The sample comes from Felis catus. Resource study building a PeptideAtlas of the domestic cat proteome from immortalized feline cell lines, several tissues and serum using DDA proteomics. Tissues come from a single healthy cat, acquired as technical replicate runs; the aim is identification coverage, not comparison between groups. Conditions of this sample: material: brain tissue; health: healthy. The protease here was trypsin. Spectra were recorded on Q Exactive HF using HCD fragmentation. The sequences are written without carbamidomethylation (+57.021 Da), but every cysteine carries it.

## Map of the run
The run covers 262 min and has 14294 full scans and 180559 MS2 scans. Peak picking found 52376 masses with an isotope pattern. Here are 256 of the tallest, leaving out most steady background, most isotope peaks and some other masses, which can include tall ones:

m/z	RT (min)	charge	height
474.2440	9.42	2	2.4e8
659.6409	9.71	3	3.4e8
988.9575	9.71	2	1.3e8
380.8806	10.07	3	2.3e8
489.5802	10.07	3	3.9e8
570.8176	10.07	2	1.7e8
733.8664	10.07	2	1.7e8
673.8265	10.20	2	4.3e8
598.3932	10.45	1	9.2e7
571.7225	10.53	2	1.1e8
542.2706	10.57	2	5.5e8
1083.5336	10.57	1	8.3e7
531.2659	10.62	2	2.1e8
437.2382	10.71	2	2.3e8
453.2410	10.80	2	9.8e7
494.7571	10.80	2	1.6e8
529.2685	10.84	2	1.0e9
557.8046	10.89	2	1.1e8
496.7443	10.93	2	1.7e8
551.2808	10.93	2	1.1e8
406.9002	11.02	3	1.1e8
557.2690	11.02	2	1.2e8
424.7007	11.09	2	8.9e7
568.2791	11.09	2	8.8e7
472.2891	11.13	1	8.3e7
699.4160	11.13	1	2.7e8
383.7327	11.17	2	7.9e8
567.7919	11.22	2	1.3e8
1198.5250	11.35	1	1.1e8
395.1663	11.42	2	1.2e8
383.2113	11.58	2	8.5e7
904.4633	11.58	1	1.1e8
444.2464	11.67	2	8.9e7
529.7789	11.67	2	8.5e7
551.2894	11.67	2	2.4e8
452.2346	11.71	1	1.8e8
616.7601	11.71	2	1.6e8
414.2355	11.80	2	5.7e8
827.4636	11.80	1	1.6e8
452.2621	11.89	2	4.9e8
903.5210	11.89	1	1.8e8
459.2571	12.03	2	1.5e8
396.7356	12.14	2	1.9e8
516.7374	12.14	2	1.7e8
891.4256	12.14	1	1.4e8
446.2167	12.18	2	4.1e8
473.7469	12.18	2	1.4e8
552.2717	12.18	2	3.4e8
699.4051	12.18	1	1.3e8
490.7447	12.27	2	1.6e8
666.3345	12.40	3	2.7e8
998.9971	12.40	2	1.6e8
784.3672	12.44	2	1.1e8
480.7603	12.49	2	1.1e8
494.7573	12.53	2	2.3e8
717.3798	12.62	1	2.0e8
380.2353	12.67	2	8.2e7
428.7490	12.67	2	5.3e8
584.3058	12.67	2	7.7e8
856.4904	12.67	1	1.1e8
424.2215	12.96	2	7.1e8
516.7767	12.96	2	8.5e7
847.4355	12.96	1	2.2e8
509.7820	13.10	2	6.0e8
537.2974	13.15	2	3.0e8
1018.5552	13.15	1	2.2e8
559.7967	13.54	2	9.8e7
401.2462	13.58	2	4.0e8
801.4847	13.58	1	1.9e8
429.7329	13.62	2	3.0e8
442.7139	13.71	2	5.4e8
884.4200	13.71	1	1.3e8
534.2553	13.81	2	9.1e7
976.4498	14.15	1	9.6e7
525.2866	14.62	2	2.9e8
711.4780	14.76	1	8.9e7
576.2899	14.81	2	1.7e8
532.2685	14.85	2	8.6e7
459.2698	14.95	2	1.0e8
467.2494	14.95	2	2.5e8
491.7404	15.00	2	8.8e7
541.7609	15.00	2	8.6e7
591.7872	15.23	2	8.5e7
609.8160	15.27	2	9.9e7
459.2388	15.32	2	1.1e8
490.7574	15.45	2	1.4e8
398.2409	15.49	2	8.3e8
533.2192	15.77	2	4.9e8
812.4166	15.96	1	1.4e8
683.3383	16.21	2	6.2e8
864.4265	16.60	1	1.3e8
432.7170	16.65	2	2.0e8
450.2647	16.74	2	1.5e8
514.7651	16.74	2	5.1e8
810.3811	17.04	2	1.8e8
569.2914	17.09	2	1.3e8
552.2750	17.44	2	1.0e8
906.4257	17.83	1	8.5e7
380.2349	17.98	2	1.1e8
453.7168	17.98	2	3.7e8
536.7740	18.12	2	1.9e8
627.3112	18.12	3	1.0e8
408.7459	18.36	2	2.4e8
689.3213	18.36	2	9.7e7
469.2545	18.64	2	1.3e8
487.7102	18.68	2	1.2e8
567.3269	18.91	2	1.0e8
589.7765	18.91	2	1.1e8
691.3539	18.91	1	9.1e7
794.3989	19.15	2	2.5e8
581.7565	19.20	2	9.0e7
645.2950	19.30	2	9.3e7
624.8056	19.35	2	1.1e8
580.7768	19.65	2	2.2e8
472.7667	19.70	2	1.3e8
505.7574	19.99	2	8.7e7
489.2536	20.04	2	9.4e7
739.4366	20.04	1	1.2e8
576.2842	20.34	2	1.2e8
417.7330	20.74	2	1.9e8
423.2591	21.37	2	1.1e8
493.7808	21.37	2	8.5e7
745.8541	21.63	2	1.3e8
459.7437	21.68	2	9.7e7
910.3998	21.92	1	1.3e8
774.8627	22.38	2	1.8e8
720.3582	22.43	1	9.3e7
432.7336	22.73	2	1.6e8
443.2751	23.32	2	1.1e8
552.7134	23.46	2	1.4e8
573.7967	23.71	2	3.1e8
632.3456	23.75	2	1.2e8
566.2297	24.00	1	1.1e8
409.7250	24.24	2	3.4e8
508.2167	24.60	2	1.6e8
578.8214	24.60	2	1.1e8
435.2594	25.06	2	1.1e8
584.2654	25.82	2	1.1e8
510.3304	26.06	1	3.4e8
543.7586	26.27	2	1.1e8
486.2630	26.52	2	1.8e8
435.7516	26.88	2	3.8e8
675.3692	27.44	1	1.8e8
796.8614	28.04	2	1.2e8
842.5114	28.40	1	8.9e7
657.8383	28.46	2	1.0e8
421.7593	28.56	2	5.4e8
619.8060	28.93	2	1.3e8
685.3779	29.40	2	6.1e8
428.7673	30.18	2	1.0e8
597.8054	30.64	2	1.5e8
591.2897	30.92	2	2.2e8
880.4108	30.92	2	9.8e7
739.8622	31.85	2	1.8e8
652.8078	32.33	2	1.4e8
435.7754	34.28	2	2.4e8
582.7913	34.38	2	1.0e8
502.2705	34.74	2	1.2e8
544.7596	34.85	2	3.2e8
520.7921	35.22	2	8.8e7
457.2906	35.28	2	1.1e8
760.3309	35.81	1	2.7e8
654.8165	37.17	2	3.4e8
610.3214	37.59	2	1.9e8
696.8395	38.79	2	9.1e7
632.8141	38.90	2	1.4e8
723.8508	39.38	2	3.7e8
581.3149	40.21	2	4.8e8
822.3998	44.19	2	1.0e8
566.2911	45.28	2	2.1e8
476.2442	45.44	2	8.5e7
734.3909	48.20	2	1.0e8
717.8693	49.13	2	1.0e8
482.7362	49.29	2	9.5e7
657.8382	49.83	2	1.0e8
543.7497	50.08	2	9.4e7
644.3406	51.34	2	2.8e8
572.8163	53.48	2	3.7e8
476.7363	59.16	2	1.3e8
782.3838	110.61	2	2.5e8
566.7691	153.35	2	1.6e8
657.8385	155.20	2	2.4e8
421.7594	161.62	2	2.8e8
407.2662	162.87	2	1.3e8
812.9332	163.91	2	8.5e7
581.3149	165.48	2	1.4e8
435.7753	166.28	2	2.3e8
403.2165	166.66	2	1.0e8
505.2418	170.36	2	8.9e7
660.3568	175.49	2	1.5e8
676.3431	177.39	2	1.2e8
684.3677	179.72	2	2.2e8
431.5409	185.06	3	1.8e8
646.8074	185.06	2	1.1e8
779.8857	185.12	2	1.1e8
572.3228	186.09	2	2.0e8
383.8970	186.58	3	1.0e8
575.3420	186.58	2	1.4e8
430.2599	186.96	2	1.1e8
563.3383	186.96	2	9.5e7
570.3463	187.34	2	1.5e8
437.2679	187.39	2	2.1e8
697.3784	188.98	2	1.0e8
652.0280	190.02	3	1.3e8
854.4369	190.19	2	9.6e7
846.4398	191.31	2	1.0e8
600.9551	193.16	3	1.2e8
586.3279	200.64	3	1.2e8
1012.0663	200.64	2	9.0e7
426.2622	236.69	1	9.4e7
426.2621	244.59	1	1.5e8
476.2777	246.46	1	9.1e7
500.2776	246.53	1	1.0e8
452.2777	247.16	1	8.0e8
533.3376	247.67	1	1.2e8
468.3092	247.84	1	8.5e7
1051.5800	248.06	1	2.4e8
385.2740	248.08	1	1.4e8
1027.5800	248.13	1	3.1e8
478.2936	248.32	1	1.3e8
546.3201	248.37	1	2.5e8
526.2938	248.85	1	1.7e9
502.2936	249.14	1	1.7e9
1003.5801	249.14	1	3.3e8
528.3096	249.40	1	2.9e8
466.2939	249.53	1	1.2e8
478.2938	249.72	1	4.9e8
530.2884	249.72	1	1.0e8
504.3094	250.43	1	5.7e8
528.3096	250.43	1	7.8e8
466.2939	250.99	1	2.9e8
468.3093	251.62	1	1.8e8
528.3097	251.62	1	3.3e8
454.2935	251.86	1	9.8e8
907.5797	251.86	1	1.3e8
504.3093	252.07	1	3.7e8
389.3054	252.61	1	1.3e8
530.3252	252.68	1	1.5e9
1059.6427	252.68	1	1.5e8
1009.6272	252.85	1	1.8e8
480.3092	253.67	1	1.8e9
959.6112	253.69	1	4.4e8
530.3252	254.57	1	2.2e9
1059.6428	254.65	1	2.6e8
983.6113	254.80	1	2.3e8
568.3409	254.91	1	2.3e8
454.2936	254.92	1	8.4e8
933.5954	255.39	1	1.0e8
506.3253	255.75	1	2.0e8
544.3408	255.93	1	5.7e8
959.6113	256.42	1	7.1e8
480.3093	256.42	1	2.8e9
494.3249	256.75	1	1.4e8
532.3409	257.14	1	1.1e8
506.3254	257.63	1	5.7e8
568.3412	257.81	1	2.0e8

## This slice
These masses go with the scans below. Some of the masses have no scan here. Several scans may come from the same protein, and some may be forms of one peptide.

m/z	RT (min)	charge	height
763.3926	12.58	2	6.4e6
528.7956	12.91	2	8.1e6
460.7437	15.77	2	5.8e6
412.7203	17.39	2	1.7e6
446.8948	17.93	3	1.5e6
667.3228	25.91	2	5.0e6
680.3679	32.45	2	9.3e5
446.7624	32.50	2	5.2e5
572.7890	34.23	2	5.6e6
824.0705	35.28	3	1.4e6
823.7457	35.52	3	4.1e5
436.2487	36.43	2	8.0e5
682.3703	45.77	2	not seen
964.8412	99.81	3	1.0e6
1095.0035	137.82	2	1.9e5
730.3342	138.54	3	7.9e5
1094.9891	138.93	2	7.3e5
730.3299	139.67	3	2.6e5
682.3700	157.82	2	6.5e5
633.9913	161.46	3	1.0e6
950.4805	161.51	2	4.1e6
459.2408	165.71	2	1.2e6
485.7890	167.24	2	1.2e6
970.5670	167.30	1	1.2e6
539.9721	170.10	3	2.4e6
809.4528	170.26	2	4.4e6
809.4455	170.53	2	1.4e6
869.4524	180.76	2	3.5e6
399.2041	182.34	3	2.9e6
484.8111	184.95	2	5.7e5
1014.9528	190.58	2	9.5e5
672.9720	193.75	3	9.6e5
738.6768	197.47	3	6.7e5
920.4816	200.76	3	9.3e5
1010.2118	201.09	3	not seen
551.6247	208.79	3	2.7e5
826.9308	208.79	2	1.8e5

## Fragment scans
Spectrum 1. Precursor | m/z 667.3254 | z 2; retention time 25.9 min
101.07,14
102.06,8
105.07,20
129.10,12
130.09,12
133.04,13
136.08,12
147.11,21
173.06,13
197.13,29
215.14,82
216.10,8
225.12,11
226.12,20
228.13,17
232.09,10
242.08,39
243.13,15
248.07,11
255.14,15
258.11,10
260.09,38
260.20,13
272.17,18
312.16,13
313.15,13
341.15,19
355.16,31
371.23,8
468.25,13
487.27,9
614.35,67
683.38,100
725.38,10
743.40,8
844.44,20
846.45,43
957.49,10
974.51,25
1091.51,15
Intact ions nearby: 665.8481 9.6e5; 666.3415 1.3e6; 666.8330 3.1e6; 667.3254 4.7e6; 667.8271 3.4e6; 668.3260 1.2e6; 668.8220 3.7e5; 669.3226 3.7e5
Interpreted peaks:
y1 +K 147.11
y2 +L 260.20
y5 +PQE 614.35
y6 +E 743.40
y7 +T 844.44
y9 +SC 1091.51
b2 +EL 243.13
y1-H2O 129.10
y1-NH3 130.09
y3-H2O 371.23
y6-H2O 725.38
b2-H2O 225.12
b3-H2O 312.16
a1 102.06
a2 215.14
int. EPQ 355.16
int. PQEL 468.25
immonium Q 101.07
immonium C(cam) 133.04
Match: ELSCTEPQELK (99%)
Source protein: TBC1 domain family member 24 (TBC1D24, A0ABI7WMX9)
Another precursor seems to contribute: DGSVQYPVSQPR (2+), giving b2 173.06, b3 260.09, y2 272.17, y6 683.38, y7 846.45, y8 974.51

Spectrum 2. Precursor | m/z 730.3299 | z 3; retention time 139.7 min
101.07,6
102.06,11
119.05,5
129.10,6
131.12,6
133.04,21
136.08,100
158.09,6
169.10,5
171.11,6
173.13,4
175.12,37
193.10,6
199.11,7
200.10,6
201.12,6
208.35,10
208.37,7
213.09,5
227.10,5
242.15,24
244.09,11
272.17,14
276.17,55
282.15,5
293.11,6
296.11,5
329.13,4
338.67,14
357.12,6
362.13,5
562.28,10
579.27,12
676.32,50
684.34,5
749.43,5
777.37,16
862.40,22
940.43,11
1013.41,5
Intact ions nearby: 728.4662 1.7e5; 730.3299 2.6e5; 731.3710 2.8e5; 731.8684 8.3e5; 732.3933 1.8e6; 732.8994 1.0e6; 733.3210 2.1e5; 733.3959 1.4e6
Interpreted peaks:
y1 +R 175.12
y2 +T 276.17
y5 +STD 579.27
y6 +P 676.32
y6^2 338.67
y7 +T 777.37
y8 +Y 940.43
b2 +LQ 242.15
b7 684.34
y1-NH3 158.09
int. GI 171.11
int. TP 199.11
int. QA 200.10
int. QD 244.09
int. YE 293.11
immonium Q 101.07
immonium E 102.06
immonium C(cam) 133.04
immonium Y 136.08
Match: LQAQDAGIYECYTPSTDTR (90%)
Source protein: Ig-like domain-containing protein (IGSF8, A0ABI7WWK5)

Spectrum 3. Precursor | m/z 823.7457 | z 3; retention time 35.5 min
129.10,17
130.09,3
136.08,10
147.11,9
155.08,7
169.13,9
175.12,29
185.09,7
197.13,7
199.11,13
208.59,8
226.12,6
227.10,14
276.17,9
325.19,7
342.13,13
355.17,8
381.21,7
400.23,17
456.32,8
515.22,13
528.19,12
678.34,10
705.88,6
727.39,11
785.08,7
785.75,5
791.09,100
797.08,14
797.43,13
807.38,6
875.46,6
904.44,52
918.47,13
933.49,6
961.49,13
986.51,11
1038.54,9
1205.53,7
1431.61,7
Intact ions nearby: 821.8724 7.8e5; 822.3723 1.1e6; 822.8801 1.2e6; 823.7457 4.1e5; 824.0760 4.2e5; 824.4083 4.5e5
Interpreted peaks:
y1 +R 175.12
y2 +T 276.17
y6 678.34
y7 +E 807.38
y8 +P 904.44
y11 +DAD 1205.53
y13 +PE 1431.61
b4-NH3^2 199.11
int. PVQ 325.19
int. PED 342.13
int. PSPV 381.21
int. PEDAD 528.19
Match: KTPSPVQTAQPEDADPESSVETR (90%)
Source protein: Glycophorin-A (GYPA, A0ABI7VSI0)

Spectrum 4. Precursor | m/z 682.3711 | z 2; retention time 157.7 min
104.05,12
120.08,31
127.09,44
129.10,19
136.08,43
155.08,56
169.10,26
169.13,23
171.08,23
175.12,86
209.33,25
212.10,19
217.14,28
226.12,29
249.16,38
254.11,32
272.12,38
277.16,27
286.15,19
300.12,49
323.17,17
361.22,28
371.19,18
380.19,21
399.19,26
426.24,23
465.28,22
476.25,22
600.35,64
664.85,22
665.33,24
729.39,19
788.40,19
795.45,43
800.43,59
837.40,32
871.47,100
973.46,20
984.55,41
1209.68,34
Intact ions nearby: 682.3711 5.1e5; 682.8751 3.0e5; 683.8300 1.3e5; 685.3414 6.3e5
Interpreted peaks:
y1 +R 175.12
y6 600.35
y7 +E 729.39
y8 +A 800.43
y9 +A 871.47
y10 +L 984.55
b2 +GP 155.08
b3 +G 212.10
b5 +PA 380.19
a2 127.09
int. PA 169.10
int. GPA 226.12
int. AAE-H2O 254.11
int. AAE 272.12
int. PGPA 323.17
Match: GPGPALAAEPAGSLR (99%)
Source protein: C2 domain-containing protein (C2CD2L, A0ABI7ZTK7)

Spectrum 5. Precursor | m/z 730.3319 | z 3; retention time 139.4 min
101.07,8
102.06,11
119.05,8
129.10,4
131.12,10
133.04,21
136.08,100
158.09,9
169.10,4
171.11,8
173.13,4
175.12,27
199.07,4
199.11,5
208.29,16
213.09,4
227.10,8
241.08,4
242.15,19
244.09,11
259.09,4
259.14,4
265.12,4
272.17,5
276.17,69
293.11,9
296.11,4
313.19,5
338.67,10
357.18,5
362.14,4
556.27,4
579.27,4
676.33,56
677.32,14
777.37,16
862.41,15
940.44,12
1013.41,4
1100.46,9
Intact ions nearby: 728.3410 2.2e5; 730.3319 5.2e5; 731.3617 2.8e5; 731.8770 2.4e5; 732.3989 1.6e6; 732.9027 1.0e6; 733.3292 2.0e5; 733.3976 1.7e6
The same precursor as scan 2 and at about the same time. The peaks in common include scan 2's b2, y1, y2, y5, y6, y6^2, y7 and y8.
Interpreted peaks:
y1 +R 175.12
y2 +T 276.17
y5 +STD 579.27
y6 +P 676.33
y6^2 338.67
y7 +T 777.37
y8 +Y 940.44
y9 +C 1100.46
b2 +LQ 242.15
b3 +A 313.19
b5 +QD 556.27
y1-NH3 158.09
y2-NH3 259.14
int. GI 171.11
int. TP 199.11
int. QD 244.09
int. YT 265.12
int. YE 293.11
int. DAGI 357.18
immonium Q 101.07
immonium E 102.06
immonium C(cam) 133.04
immonium Y 136.08
Match: LQAQDAGIYECYTPSTDTR (99%)
Source protein: Ig-like domain-containing protein (IGSF8, A0ABI7WWK5)

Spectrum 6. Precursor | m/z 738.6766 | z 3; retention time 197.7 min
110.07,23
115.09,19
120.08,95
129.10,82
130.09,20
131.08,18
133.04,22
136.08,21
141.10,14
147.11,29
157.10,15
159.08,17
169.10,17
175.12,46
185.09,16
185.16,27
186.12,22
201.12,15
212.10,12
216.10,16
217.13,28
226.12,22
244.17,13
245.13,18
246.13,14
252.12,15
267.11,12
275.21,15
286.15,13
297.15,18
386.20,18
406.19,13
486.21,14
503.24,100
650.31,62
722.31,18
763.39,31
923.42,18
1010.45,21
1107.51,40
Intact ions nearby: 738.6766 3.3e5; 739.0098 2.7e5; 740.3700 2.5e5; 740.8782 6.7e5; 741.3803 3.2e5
Interpreted peaks:
y1 +R 175.12
y3 +AC 406.19
y4 +P 503.24
y4^2 252.12
y5 +F 650.31
y6 +L 763.39
y7 +C 923.42
y8 +S 1010.45
b2 +GK 186.12
b4 +EA 386.20
b10 1107.51
y4-NH3 486.21
b2-NH3 169.10
b3-H2O 297.15
b4-NH3^2 185.09
int. TN 216.10
int. PF-CO 217.13
int. PF 245.13
int. PFTNFD 722.31
immonium F 120.08
immonium C(cam) 133.04
Match: GKEAPFTNFDPSCLFPACR (99%)
Source protein: Carbonic anhydrase (CA3, A0ABI7XYG0)

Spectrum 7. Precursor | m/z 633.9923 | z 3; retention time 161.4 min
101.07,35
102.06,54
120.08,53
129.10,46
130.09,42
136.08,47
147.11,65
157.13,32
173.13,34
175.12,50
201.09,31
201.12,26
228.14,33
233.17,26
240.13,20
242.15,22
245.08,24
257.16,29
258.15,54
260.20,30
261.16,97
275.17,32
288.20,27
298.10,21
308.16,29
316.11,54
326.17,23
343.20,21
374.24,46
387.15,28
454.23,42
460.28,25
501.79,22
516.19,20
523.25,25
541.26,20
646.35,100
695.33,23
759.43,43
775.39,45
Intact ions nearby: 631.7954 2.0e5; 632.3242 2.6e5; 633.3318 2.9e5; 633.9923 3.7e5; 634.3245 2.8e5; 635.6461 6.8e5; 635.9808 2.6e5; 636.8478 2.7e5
Interpreted peaks:
y1 +K 147.11
y2 +I 260.20
y4 +EA 460.28
y6 +AD 646.35
y7 +E 775.39
b3 +(pyro)-QTL 326.17
b4 +Q 454.23
b5 +S 541.26
y1-H2O 129.10
y1-NH3 130.09
b3-H2O 308.16
b5-H2O 523.25
b7-H2O 695.33
int. EAD-H2O 298.10
int. EAD 316.11
int. TLQ 343.20
int. ADEA 387.15
immonium Q 101.07
immonium E 102.06
Match: (pyro)-QTLQSATVEAIEADEAIK (90%)
Source protein: Serine/threonine-protein phosphatase (PPP3CA, A0ABI7YKJ5)

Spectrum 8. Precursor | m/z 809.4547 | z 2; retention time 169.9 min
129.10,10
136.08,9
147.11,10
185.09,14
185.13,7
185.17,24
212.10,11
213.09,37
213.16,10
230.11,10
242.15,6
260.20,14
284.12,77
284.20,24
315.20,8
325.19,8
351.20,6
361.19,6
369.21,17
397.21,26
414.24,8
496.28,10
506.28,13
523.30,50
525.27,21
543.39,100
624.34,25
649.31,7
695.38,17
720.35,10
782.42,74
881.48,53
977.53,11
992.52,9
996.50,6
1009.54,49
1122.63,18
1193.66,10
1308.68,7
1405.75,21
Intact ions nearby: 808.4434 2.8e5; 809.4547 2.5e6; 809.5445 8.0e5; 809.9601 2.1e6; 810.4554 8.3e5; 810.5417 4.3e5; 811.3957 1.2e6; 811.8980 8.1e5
Interpreted peaks:
y5 523.30
y6 +T 624.34
y7 +A 695.38
y8 +S 782.42
y9 +V 881.48
y10 +Q 1009.54
y11 +L 1122.63
y12 +A 1193.66
y13 +D 1308.68
y14 +P 1405.75
b2 +VL 213.16
b5 +PDA 496.28
y5-NH3 506.28
y10-NH3 992.52
b10-NH3 977.53
a2 185.17
int. PD-CO 185.09
int. AL 185.13
int. PD 213.09
int. LQ 242.15
int. PDA 284.12
int. LPDA 397.21
int. PDALQ 525.27
Match: VLPDALQVSATPPGPR (99%)
Source protein: Ig-like domain-containing protein (IGSF8, A0ABI7WWK5)

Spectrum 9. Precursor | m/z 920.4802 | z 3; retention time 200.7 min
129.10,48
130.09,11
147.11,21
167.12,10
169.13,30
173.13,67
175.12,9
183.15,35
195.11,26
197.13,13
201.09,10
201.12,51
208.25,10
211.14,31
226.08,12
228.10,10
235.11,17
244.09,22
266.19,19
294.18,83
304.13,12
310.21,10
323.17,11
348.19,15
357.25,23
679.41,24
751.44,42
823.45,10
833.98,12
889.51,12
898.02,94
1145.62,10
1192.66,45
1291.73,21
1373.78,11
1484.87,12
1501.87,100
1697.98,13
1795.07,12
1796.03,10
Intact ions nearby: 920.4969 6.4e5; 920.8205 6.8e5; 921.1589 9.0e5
Interpreted peaks:
y1 +K 147.11
y3 +PI 357.25
y6 +PPQ 679.41
y10 1192.66
y11 +V 1291.73
y13 +PL 1501.87
y13^2 751.44
y15 +PV 1697.98
y16^2 +P 898.02
b2 +SL 201.12
b3 +F 348.19
y1-H2O 129.10
y1-NH3 130.09
y16-NH3^2 889.51
a2 173.13
int. PP-CO 167.12
int. PV-CO 169.13
int. PL-CO 183.15
int. PP 195.11
int. PV 197.13
int. AE 201.09
int. PL 211.14
int. EN-H2O 226.08
int. FS 235.11
int. EN 244.09
int. PPV 294.18
int. VPL 310.21
int. PPQ 323.17
Match: SLFSSAENEPPVPLVGNWRPPQPIK (90%)
Source protein: Carbonic anhydrase (CA3, A0ABI7XYG0)

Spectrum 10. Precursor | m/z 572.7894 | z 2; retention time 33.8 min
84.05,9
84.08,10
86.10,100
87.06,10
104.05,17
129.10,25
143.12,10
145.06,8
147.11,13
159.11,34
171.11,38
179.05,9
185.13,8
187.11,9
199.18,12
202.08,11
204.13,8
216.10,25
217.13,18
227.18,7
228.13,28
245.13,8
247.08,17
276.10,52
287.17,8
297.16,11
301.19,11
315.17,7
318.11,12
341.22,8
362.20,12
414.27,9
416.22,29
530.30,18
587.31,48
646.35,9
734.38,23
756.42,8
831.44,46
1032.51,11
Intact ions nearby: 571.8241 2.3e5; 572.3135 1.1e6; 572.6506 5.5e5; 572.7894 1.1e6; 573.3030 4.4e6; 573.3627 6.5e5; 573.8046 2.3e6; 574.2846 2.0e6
Interpreted peaks:
y1 +K 147.11
y3 +GP 301.19
y4 +L 414.27
y7 +VQD 756.42
b2 +MD 247.08
b3 +A 318.11
y1-H2O 129.10
immonium Q-NH3 84.05
immonium K-NH3 84.08
immonium L/I 86.10
immonium M 104.05
Match: MDAAVQDLGPK (99%)
Source protein: TBC1 domain family member 24 (TBC1D24, A0ABI7WMX9)
Another precursor seems to contribute: LGGSPFGPAGTGK (2+), giving b2 171.11, y2 204.13, b3 228.13, b4 315.17, y4 362.20, y6 530.30, y7 587.31, y8 734.38, y9 831.44, y12 1032.51

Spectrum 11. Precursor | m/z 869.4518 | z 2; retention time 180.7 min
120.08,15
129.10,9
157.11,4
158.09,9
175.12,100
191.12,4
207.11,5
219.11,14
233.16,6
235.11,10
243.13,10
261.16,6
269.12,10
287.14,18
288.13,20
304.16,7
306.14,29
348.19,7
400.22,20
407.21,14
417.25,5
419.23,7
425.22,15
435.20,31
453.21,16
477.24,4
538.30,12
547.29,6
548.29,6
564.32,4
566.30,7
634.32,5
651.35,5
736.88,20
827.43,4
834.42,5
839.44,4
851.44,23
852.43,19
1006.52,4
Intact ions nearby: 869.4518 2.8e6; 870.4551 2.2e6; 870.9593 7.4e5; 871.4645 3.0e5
Interpreted peaks:
y1 +R 175.12
y10 1006.52
b2 +LF 261.16
y1-H2O 157.11
y1-NH3 158.09
a2 233.16
immonium F 120.08
Match: LFPTSSVADSSLGSLTR (30%); or anything else (70%)
Source protein: C2 domain-containing protein (RIMS3, A0ABI7ZLQ6), if the peptide is right

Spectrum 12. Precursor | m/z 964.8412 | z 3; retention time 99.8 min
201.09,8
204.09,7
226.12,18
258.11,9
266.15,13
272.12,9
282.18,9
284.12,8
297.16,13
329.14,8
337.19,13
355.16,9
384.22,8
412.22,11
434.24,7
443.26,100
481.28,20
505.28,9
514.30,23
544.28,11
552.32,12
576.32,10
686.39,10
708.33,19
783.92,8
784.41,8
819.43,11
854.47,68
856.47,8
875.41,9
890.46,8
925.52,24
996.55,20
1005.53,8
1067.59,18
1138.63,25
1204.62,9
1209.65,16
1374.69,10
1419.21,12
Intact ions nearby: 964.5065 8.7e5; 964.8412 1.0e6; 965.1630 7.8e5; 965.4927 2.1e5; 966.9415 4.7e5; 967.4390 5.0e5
Interpreted peaks: no ion series assigned
Match: unassigned

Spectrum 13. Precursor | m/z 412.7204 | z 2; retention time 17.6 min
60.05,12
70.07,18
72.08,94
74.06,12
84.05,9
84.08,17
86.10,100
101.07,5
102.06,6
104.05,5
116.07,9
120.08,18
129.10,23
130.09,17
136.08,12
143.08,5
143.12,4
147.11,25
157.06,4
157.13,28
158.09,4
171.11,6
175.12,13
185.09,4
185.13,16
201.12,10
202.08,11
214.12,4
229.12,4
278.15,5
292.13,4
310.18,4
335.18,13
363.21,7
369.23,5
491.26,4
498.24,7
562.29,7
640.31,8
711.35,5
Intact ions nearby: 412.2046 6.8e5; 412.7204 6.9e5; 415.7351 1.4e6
Interpreted peaks:
y1 +K 147.11
y2 +M 278.15
y3 +G 335.18
y4 +Y 498.24
y6 +AA 640.31
y7 +A 711.35
b2 +LA 185.13
y1-H2O 129.10
y1-NH3 130.09
a2 157.13
int. AA 143.08
int. AAA 214.12
int. AYG 292.13
immonium K-NH3 84.08
immonium L/I 86.10
immonium M 104.05
immonium Y 136.08
Match: LAAAYGMK (99%)
Source protein: RAB39B, member RAS oncogene family (RAB39B, A0ABI7VUI0)

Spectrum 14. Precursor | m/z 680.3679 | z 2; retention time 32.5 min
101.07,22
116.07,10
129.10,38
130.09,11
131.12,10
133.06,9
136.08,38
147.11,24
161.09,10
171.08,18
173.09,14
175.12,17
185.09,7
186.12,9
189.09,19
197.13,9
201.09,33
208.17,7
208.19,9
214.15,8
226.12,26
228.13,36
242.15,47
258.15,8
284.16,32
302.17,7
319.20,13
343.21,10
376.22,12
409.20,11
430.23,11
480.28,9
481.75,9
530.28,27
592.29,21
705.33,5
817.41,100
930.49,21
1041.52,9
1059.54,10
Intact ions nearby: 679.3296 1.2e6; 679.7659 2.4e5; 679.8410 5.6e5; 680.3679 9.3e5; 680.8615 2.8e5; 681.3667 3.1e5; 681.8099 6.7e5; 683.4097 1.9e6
Interpreted peaks:
y1 +K 147.11
y3 +AT 319.20
y4 +G 376.22
y6 +SE 592.29
y8 +PQ 817.41
y8^2 409.20
y9 +L 930.49
b2 +ST 189.09
b3 +L 302.17
b4 +Q 430.23
b10 1041.52
y1-H2O 129.10
y1-NH3 130.09
b2-H2O 171.08
b3-H2O 284.16
a2 161.09
int. AT 173.09
int. LQ-CO 214.15
int. PQ 226.12
int. LQ 242.15
immonium Q 101.07
Match: STLQLPQSEGATK (99%)
Source protein: C2 domain-containing protein (RIMS3, A0ABI7ZLQ6)

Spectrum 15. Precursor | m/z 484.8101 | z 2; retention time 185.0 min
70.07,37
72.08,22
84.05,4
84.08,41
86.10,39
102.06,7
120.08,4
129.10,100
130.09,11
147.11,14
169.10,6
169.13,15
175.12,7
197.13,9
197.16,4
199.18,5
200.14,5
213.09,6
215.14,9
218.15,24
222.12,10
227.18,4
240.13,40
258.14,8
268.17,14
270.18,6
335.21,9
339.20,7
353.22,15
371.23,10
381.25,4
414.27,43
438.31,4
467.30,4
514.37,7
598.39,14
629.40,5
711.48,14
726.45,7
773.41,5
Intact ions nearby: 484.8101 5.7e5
Interpreted peaks:
y1 +K 147.11
y2 +A 218.15
y4 +PV 414.27
y6 +IA 598.39
y7 +L 711.48
b2 +EK 258.14
b3 +L 371.23
y1-H2O 129.10
y1-NH3 130.09
y2-H2O 200.14
b2-H2O 240.13
b3-H2O 353.22
a1 102.06
int. AP 169.10
int. PV-CO 169.13
int. PV 197.13
int. LI-CO 199.18
int. LI 227.18
int. APV 268.17
int. APVA 339.20
int. IAPV 381.25
immonium P 70.07
immonium V 72.08
immonium E-H2O 84.05
immonium K-NH3 84.08
immonium L/I 86.10
Match: EKLIAPVAK (99%)
Source protein: L-lactate dehydrogenase (LDHB, A0ABI7YQD8)

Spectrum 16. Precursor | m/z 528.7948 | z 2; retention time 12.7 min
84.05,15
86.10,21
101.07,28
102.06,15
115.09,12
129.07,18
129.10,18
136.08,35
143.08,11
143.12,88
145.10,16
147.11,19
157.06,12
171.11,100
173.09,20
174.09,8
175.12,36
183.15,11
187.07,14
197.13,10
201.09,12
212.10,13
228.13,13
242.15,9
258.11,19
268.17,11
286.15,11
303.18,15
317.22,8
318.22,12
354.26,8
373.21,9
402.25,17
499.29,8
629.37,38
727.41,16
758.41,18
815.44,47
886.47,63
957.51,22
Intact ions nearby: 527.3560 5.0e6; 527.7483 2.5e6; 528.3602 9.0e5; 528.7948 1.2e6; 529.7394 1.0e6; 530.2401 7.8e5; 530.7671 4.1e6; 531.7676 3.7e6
Interpreted peaks:
y1 +R 175.12
y2 +Q 303.18
y3 +V 402.25
y5 +VQ 629.37
y6 +E 758.41
y7 +G 815.44
y8 +A 886.47
y9 +A 957.51
b2 +VA 171.11
b3 +A 242.15
a2 143.12
int. AA-CO 115.09
int. AG 129.07
int. AA 143.08
int. GE 187.07
int. VQ 228.13
int. AGE 258.11
immonium E-H2O 84.05
immonium Q 101.07
immonium E 102.06
Match: VAAGEVQVQR (99%)
Source protein: Ig-like domain-containing protein (IGSF8, A0ABI7WWK5)

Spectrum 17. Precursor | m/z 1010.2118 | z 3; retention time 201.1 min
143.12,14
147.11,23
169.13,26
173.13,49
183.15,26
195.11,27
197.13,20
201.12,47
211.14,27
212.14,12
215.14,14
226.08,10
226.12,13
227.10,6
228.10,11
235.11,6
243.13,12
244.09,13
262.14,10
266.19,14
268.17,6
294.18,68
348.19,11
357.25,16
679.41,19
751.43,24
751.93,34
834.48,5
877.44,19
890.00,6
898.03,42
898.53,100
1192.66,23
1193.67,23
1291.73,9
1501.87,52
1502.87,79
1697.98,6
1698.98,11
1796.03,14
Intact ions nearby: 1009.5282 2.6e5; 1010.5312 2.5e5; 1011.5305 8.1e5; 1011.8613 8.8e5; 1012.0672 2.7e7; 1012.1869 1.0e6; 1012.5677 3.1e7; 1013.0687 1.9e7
Against scan 9, the neutral mass is about 269.19 Da heavier. Shared peaks include scan 9's y3, y6, y10, y11, y13, y13^2, y15 and y16^2.
Interpreted peaks:
y1 +K 147.11
y3 +PI 357.25
y6 +PPQ 679.41
y10 1192.66
y11 +V 1291.73
y13 +PL 1501.87
y13^2 751.43
y15 +PV 1697.98
y16^2 +P 898.03
int. PPV 294.18
int. SLF 348.19
y13^2 iso1 751.93
y10 iso1 1193.67
y13 iso1 1502.87
y15 iso1 1698.98
Match: LRSLFSSAENEPPVPLVGNWRPPQPIK (90%)
Source protein: Carbonic anhydrase (CA3, A0ABI7XYG0)

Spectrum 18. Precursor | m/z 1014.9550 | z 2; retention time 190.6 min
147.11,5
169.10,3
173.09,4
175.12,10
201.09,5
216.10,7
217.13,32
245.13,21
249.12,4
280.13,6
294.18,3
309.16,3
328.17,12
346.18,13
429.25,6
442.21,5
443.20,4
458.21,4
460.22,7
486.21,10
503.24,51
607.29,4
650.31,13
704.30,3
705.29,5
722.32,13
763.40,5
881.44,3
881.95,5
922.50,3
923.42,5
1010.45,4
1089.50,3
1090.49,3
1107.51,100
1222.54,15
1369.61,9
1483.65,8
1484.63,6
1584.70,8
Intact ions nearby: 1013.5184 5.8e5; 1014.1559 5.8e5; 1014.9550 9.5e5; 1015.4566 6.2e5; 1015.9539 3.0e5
Against scan 6, this peptide measures about 185.11 Da lighter. Shared peaks include scan 6's y1, y4, y5, y6, y7 and y8. Shifted by that mass: scan 6's b4 to 201.09 (b2 here).
Interpreted peaks:
y1 +R 175.12
y4 +PAC 503.24
y5 +F 650.31
y6 +L 763.40
y7 +C 923.42
y8 +S 1010.45
y9 +P 1107.51
y10 +D 1222.54
y11 +F 1369.61
y12 +N 1483.65
y13 +T 1584.70
b2 +EA 201.09
y4-NH3 486.21
y9-H2O 1089.50
y9-NH3 1090.49
b3-H2O 280.13
a2 173.09
int. AP 169.10
int. TN 216.10
int. PF-CO 217.13
int. PF 245.13
int. FT 249.12
int. PFT-H2O 328.17
int. PFT 346.18
int. LFPA 429.25
int. PSCL 458.21
int. PFTN 460.22
int. PFTNF 607.29
int. PFTNFD 722.32
Match: EAPFTNFDPSCLFPACR (99%)
Source protein: Carbonic anhydrase (CA3, A0ABI7XYG0)

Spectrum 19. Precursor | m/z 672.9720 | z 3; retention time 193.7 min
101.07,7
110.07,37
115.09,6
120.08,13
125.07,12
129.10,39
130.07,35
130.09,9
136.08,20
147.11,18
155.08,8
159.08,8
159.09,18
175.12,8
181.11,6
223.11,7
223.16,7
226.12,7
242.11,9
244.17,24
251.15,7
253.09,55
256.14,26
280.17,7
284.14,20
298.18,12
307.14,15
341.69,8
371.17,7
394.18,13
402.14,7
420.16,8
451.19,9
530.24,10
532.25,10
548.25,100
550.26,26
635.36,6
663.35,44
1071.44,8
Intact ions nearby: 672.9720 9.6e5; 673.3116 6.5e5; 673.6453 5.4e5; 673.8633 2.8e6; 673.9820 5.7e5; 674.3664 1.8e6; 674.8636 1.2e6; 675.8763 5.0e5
Interpreted peaks:
y1 +K 147.11
y2 +C 307.14
y3 +S 394.18
y4 +G 451.19
y5 +P 548.25
y10 1071.44
b2 +HD 253.09
b5 +PSL 550.26
b6 +L 663.35
y1-H2O 129.10
y1-NH3 130.09
y5-H2O 530.24
b5-H2O 532.25
int. PG 155.08
int. SA 159.08
int. PGS 242.11
int. PW-CO 256.14
int. PSL-H2O 280.17
int. PW 284.14
int. PSL 298.18
int. PWS 371.17
int. PGSC 402.14
immonium H 110.07
immonium Y 136.08
immonium W 159.09
Match: HDPSLLPWSASYDPGSCK (99%)
Source protein: Carbonic anhydrase (CA3, A0ABI7XYG0)

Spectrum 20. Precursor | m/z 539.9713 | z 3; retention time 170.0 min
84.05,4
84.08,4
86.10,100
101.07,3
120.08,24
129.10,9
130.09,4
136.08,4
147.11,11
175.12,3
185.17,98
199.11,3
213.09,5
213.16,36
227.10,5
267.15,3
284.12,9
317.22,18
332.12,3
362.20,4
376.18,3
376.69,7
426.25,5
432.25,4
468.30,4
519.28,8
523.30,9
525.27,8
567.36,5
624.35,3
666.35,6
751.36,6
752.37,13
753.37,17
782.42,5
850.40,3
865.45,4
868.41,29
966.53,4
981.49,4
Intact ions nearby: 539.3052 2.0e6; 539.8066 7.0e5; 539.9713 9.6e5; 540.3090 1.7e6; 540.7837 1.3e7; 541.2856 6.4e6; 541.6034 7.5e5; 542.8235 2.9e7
Same neutral mass as scan 8, at another charge and at about the same time. Shared peaks include that scan's b2, y5, y6 and y8.
Interpreted peaks:
y1 +R 175.12
y4 +PGP 426.25
y5 +P 523.30
y6 +T 624.35
y8 +SA 782.42
b2 +VL 213.16
y9-H2O^2 432.25
a2 185.17
int. TP 199.11
int. PD 213.09
int. PDA 284.12
int. PDALQ 525.27
immonium Q-NH3 84.05
immonium L/I 86.10
immonium Q 101.07
Match: VLPDALQVSATPPGPR (90%)
Source protein: Ig-like domain-containing protein (IGSF8, A0ABI7WWK5)

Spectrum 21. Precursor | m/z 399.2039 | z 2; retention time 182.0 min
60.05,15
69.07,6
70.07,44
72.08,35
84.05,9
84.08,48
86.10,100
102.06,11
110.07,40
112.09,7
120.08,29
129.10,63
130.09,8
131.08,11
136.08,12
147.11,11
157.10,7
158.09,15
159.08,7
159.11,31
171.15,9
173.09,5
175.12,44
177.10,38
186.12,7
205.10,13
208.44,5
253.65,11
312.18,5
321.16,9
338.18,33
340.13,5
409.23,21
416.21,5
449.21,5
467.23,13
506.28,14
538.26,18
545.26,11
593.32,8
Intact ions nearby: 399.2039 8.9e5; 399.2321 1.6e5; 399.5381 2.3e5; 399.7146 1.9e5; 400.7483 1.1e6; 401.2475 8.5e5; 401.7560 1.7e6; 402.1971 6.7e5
Interpreted peaks:
y1 +R 175.12
y2 +H 312.18
y3 +P 409.23
y4 +P 506.28
y4^2 253.65
y5 +S 593.32
b2 +GF 205.10
y1-NH3 158.09
a2 177.10
immonium S 60.05
immonium P 70.07
immonium H 110.07
immonium R-NH3 112.09
immonium F 120.08
Match: GFSPPHR (90%)
Source protein: a variant or close relative of Serine/threonine-protein phosphatase (PPP3CA, A0ABI7YKJ5)

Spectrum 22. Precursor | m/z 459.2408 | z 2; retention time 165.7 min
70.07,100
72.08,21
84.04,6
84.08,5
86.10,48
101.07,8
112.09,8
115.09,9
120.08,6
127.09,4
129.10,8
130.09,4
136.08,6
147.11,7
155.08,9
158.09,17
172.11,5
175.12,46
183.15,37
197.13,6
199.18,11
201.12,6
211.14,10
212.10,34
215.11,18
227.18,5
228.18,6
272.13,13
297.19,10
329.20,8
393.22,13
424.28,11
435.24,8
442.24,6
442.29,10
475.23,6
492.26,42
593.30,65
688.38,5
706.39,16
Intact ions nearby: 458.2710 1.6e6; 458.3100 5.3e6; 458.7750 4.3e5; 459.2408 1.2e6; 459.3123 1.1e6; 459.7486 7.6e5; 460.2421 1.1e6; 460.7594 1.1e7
Interpreted peaks:
y1 +R 175.12
y3 +PY 435.24
y4 +G 492.26
y5 +T 593.30
y6 +L 706.39
b3 +GGP 212.10
y1-NH3 158.09
y4-NH3 475.23
y6-H2O 688.38
y7-H2O^2 393.22
int. GP-CO 127.09
int. GP 155.08
int. PL-CO 183.15
int. PL 211.14
immonium P 70.07
immonium L/I 86.10
immonium R-NH3 112.09
immonium Y 136.08
Match: GGPLTGPYR (90%)
Source protein: Carbonic anhydrase (CA3, A0ABI7XYG0)

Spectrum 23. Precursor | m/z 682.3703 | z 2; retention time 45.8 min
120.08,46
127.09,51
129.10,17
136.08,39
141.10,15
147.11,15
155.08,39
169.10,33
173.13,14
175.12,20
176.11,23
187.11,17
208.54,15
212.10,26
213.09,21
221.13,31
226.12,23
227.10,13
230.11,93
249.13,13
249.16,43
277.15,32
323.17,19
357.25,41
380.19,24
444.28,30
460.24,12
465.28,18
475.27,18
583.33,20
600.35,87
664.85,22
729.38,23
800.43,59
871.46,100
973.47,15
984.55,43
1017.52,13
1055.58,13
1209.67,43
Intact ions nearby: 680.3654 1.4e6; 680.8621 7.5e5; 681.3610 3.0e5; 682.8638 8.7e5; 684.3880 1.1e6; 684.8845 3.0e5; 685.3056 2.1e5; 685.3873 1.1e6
The same precursor as scan 4, but 112 min earlier. Shared peaks include that scan's b3, b5, y1, y6, y7, y8, y9 and y10.
Interpreted peaks:
y1 +R 175.12
y6 600.35
y7 +E 729.38
y8 +A 800.43
y9 +A 871.46
y10 +L 984.55
y11 +A 1055.58
y13 +GP 1209.67
b2 +GP 155.08
b3 +G 212.10
b5 +PA 380.19
b6-H2O 475.27
a2 127.09
int. PA-CO 141.10
int. PA 169.10
int. GPA 226.12
int. EP 227.10
int. PGPA 323.17
Match: GPGPALAAEPAGSLR (99%)
Source protein: C2 domain-containing protein (C2CD2L, A0ABI7ZTK7)

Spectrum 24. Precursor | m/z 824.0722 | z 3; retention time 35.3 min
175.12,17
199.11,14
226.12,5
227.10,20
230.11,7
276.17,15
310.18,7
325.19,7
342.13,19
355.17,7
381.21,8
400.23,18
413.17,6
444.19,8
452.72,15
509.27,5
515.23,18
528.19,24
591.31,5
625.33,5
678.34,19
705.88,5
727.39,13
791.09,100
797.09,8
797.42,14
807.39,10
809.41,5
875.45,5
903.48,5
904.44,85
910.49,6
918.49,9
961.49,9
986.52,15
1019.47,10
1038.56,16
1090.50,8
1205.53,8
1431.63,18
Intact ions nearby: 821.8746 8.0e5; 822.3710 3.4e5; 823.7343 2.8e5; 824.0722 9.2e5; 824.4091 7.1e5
Interpreted peaks:
y1 +R 175.12
y2 +T 276.17
y5 +SVE 591.31
y6 +S 678.34
y7 +E 807.39
y8 +P 904.44
y8^2 452.72
y9 +D 1019.47
y10 +A 1090.50
y11 +D 1205.53
y13 +PE 1431.63
b10 1038.56
b3-NH3 310.18
b4-NH3^2 199.11
int. QP 226.12
int. PE 227.10
int. QT 230.11
int. PVQ 325.19
int. PED 342.13
int. PSPV 381.21
int. PEDA 413.17
int. PSPVQ 509.27
int. PEDAD 528.19
int. PVQTAQ 625.33
Match: KTPSPVQTAQPEDADPESSVETR with an M+1 precursor (99%)
Source protein: Glycophorin-A (GYPA, A0ABI7VSI0)

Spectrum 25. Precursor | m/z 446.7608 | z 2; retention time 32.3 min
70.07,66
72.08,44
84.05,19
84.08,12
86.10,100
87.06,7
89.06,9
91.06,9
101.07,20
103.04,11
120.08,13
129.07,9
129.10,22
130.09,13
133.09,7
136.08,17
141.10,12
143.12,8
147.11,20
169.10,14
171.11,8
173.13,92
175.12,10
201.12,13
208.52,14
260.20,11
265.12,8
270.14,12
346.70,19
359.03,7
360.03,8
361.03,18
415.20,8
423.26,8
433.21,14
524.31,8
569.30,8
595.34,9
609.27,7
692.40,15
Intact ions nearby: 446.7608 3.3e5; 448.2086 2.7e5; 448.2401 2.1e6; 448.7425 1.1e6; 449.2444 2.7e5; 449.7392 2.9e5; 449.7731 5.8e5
Interpreted peaks:
y1 +K 147.11
y2 +I 260.20
y3 +Y 423.26
y4 +T 524.31
y5 +A 595.34
y6 +P 692.40
y6^2 346.70
b2 +SL 201.12
y1-H2O 129.10
y1-NH3 130.09
a2 173.13
int. PA-CO 141.10
int. PA 169.10
int. TY 265.12
int. PAT 270.14
int. PATY 433.21
immonium P 70.07
immonium K-NH3 84.08
immonium L/I 86.10
immonium Y 136.08
Match: SLPATYIK (99%)
Source protein: C2 domain-containing protein (RIMS3, A0ABI7ZLQ6)

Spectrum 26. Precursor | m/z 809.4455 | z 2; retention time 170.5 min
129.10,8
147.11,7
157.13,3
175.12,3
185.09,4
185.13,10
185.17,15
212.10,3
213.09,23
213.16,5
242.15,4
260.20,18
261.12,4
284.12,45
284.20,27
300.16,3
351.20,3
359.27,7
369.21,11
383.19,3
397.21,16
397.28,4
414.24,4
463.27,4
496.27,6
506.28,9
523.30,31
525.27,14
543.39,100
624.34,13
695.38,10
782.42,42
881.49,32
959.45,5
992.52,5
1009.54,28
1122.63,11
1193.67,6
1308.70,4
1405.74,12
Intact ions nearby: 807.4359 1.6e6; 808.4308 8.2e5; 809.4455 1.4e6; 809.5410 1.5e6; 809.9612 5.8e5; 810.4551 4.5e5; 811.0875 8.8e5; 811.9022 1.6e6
Same neutral mass as scan 20, in a different charge state. The peaks in common include scan 20's b2, y1, y5, y6 and y8.
Interpreted peaks:
y1 +R 175.12
y5 523.30
y6 +T 624.34
y7 +A 695.38
y8 +S 782.42
y9 +V 881.49
y10 +Q 1009.54
y11 +L 1122.63
y12 +A 1193.67
y13 +D 1308.70
y14 +P 1405.74
b2 +VL 213.16
b5 +PDA 496.27
y5-NH3 506.28
y10-NH3 992.52
a2 185.17
int. AL-CO 157.13
int. PD-CO 185.09
int. AL 185.13
int. PD 213.09
int. LQ 242.15
int. PDA 284.12
int. DAL 300.16
int. LPDA 397.21
int. PDALQ 525.27
Match: VLPDALQVSATPPGPR (99%)
Source protein: Ig-like domain-containing protein (IGSF8, A0ABI7WWK5)

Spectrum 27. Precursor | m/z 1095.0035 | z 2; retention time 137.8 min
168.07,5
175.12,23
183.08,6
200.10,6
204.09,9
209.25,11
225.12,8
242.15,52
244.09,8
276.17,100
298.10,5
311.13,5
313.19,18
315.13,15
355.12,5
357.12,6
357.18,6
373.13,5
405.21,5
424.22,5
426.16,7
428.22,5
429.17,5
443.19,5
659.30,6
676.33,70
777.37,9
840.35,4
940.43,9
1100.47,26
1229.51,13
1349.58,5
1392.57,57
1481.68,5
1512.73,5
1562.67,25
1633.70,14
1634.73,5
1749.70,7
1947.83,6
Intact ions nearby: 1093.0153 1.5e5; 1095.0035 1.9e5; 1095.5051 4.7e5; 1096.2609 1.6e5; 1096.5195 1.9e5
Same neutral mass as scan 5, at another charge, but 2 min earlier. Shared peaks include scan 5's b2, b3, y1, y2, y6, y7, y8 and y9.
Interpreted peaks:
y1 +R 175.12
y2 +T 276.17
y6 676.33
y7 +T 777.37
y8 +Y 940.43
y9 +C 1100.47
y10 +E 1229.51
y11 +Y 1392.57
y13 +GI 1562.67
y14 +A 1633.70
y17 +AQD 1947.83
b2 +LQ 242.15
b3 +A 313.19
y6-NH3 659.30
b2-NH3 225.12
b4-NH3 424.22
int. QA 200.10
int. QD 244.09
int. AQD 315.13
int. DAGI 357.18
int. QAQD 443.19
Match: LQAQDAGIYECYTPSTDTR (99%)
Source protein: Ig-like domain-containing protein (IGSF8, A0ABI7WWK5)

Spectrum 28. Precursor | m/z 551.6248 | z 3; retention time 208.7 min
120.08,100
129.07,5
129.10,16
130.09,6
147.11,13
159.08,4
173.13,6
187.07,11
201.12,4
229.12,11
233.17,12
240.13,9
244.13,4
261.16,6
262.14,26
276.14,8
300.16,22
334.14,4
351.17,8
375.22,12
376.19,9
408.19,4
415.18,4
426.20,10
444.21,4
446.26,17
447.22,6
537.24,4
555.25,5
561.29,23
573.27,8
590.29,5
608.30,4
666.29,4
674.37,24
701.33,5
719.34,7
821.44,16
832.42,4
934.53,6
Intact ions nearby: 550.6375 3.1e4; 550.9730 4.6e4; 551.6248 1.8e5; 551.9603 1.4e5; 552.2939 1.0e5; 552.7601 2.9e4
Interpreted peaks:
y1 +K 147.11
y2 +D 262.14
y3 +L 375.22
y4 +A 446.26
y5 +D 561.29
y6 +L 674.37
y7 +F 821.44
y8 +L 934.53
b4 444.21
b6 +FQ 719.34
b7 +L 832.42
y1-H2O 129.10
y1-NH3 130.09
y2-H2O 244.13
b2-H2O 240.13
b4-H2O 426.20
b5-H2O 573.27
b6-H2O 701.33
b6-H2O^2 351.17
int. GE-CO 159.08
int. GE 187.07
int. LD-CO 201.12
int. LD 229.12
int. LF-CO 233.17
int. LF 261.16
int. FQ 276.14
int. LDA 300.16
int. GEF 334.14
int. FLD 376.19
int. DALD 415.18
immonium F 120.08
Match: EKGEFQLFLDALDK (99%)
Source protein: Carbonic anhydrase (CA3, A0ABI7XYG0)

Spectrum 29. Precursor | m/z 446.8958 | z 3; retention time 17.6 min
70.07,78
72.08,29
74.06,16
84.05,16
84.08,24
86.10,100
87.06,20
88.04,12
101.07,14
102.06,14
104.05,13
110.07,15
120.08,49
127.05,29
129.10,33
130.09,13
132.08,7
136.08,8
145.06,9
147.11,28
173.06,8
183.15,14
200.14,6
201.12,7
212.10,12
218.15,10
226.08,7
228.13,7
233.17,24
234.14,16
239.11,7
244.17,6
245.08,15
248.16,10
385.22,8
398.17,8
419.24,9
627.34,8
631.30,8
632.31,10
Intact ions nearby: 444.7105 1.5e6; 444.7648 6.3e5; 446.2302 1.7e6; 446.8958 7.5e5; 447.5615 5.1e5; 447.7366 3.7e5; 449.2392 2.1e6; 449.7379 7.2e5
Interpreted peaks:
y1 +K 147.11
y1^2 74.06
y2 +T 248.16
y3 +H 385.22
y5 +EL 627.34
y7^2 +PI 419.24
b2 +GD 173.06
y1-H2O 129.10
y1-NH3 130.09
a2 145.06
int. HT 239.11
immonium P 70.07
immonium E-H2O 84.05
immonium K-NH3 84.08
immonium L/I 86.10
immonium N 87.06
immonium D 88.04
immonium Q 101.07
immonium E 102.06
immonium H 110.07
Match: GDNQSPIELHTK (99%)
Source protein: Carbonic anhydrase (CA3, A0ABI7XYG0)

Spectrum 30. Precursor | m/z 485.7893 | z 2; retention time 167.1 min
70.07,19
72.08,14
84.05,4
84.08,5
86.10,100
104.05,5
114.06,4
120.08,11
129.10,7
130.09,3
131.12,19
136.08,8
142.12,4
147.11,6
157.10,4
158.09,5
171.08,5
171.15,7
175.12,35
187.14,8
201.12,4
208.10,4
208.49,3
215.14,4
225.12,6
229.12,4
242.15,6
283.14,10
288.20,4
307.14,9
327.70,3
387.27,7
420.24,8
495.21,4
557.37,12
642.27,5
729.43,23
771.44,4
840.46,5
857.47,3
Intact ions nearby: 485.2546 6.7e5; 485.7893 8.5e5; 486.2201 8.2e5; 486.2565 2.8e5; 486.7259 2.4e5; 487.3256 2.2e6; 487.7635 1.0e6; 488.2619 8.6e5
Interpreted peaks:
y1 +R 175.12
y2 +L 288.20
y3 +V 387.27
y5 +AV 557.37
y7 +GD 729.43
b2 +LQ 242.15
y1-NH3 158.09
y6-H2O^2 327.70
y8-NH3 840.46
y8-H2O^2 420.24
b2-NH3 225.12
immonium V 72.08
immonium Q-NH3 84.05
immonium L/I 86.10
Match: LQGDAVVLR (99%)
Source protein: Ig-like domain-containing protein (IGSF8, A0ABI7WWK5)

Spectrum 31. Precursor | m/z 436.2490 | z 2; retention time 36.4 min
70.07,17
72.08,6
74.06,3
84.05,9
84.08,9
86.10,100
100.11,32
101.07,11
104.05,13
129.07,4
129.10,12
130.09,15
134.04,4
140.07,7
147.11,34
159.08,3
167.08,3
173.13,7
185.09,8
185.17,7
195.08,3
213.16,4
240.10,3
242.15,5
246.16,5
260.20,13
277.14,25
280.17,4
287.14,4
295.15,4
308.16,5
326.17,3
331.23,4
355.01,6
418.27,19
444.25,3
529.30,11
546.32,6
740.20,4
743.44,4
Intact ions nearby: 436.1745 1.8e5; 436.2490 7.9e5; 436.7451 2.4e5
Interpreted peaks:
y1 +K 147.11
y2 +I 260.20
y3 +A 331.23
y4 +S 418.27
y5 +Q 546.32
b3 +(pyro)-QTL 326.17
y1-H2O 129.10
y1-NH3 130.09
y5-NH3 529.30
b2-H2O 195.08
b3-H2O 308.16
a1 84.05
a2 185.09
int. SA 159.08
int. LQ 242.15
int. QSA 287.14
immonium T 74.06
immonium K-NH3 84.08
immonium L/I 86.10
immonium Q 101.07
Match: (pyro)-QTLQSAIK (99%)
Source protein: a variant or close relative of Serine/threonine-protein phosphatase (PPP3CA, A0ABI7YKJ5)

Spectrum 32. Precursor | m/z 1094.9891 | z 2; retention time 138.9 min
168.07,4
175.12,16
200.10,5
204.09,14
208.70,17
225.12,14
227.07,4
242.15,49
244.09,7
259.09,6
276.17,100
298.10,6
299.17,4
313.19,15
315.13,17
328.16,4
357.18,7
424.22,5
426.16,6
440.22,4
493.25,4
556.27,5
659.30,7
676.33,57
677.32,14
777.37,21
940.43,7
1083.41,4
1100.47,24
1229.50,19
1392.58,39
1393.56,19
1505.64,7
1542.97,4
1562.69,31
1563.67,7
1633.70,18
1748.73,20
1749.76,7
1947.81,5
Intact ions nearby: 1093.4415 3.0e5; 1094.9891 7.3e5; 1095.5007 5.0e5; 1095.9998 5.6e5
Same neutral mass as scan 2, in a different charge state. The peaks in common include scan 2's b2, y1, y2, y6, y7 and y8.
Interpreted peaks:
y1 +R 175.12
y2 +T 276.17
y6 676.33
y7 +T 777.37
y8 +Y 940.43
y9 +C 1100.47
y10 +E 1229.50
y11 +Y 1392.58
y12 +I 1505.64
y13 +G 1562.69
y14 +A 1633.70
y15 +D 1748.73
y17 +AQ 1947.81
b2 +LQ 242.15
b3 +A 313.19
b5 +QD 556.27
y6-NH3 659.30
b2-NH3 225.12
b4-NH3 424.22
int. QA 200.10
int. QD 244.09
int. AQD 315.13
int. DAGI 357.18
Match: LQAQDAGIYECYTPSTDTR (99%)
Source protein: Ig-like domain-containing protein (IGSF8, A0ABI7WWK5)

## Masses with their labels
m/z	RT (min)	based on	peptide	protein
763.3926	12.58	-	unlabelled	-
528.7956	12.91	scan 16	VAAGEVQVQR	IGSF8
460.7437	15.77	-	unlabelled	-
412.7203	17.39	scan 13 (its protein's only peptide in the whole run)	LAAAYGMK	RAB39B (rests on one peptide)
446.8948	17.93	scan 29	GDNQSPIELHTK	CA3
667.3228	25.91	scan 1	ELSCTEPQELK	TBC1D24
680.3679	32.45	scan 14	STLQLPQSEGATK	RIMS3
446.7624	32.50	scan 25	SLPATYIK	RIMS3
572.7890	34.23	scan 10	MDAAVQDLGPK	TBC1D24
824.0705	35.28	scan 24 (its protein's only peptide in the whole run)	KTPSPVQTAQPEDADPESSVETR with an M+1 precursor	GYPA (rests on one peptide)
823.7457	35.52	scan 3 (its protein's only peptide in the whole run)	KTPSPVQTAQPEDADPESSVETR	GYPA (rests on one peptide)
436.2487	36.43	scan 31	(pyro)-QTLQSAIK	a variant or close relative of PPP3CA
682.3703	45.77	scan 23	GPGPALAAEPAGSLR	C2CD2L
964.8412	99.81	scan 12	unlabelled	-
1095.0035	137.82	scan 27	LQAQDAGIYECYTPSTDTR	IGSF8
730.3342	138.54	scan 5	LQAQDAGIYECYTPSTDTR	IGSF8
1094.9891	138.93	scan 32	LQAQDAGIYECYTPSTDTR	IGSF8
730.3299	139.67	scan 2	LQAQDAGIYECYTPSTDTR	IGSF8
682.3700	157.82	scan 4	GPGPALAAEPAGSLR	C2CD2L
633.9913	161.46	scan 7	(pyro)-QTLQSATVEAIEADEAIK	PPP3CA
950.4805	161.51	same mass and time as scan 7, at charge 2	(pyro)-QTLQSATVEAIEADEAIK	PPP3CA
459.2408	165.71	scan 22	GGPLTGPYR	CA3
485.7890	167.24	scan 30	LQGDAVVLR	IGSF8
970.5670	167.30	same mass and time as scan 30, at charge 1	LQGDAVVLR	IGSF8
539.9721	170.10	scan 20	VLPDALQVSATPPGPR	IGSF8
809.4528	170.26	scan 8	VLPDALQVSATPPGPR	IGSF8
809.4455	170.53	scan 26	VLPDALQVSATPPGPR	IGSF8
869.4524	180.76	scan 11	LFPTSSVADSSLGSLTR (only a guess)	RIMS3, if the peptide is right
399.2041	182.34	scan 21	GFSPPHR	a variant or close relative of PPP3CA
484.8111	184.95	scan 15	EKLIAPVAK	LDHB
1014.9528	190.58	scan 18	EAPFTNFDPSCLFPACR	CA3
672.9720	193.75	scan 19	HDPSLLPWSASYDPGSCK	CA3
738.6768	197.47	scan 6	GKEAPFTNFDPSCLFPACR	CA3
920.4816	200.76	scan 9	SLFSSAENEPPVPLVGNWRPPQPIK	CA3
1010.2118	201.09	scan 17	LRSLFSSAENEPPVPLVGNWRPPQPIK	CA3
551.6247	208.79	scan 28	EKGEFQLFLDALDK	CA3
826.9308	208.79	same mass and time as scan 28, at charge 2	EKGEFQLFLDALDK	CA3

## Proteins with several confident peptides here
- Scans 1 and 10: 2 peptides of TBC1 domain family member 24 (TBC1D24, A0ABI7WMX9). These scans cover residues 15-36 of its 559 residues.
- Scans 2, 5, 8, 16, 20, 26, 27, 30 and 32: 4 peptides of Ig-like domain-containing protein (IGSF8, A0ABI7WWK5). These scans cover residues 112-130, 134-152 and 165-180 of its 665 residues.
- Scans 6, 9, 17, 18, 19, 22, 28 and 29: 8 peptides of Carbonic anhydrase (CA3, A0ABI7XYG0). These scans cover residues 25-36, 40-57, 81-89, 152-165, 170-188 and 225-251 of its 260 residues.
- Scans 7, 21 and 31: 3 peptides of Serine/threonine-protein phosphatase (PPP3CA, A0ABI7YKJ5) or of its close relatives.
- Scans 14 and 25: 2 peptides of C2 domain-containing protein (RIMS3, A0ABI7ZLQ6). These scans cover residues 65-77 and 189-196 of its 308 residues. Scan 11 may belong here too.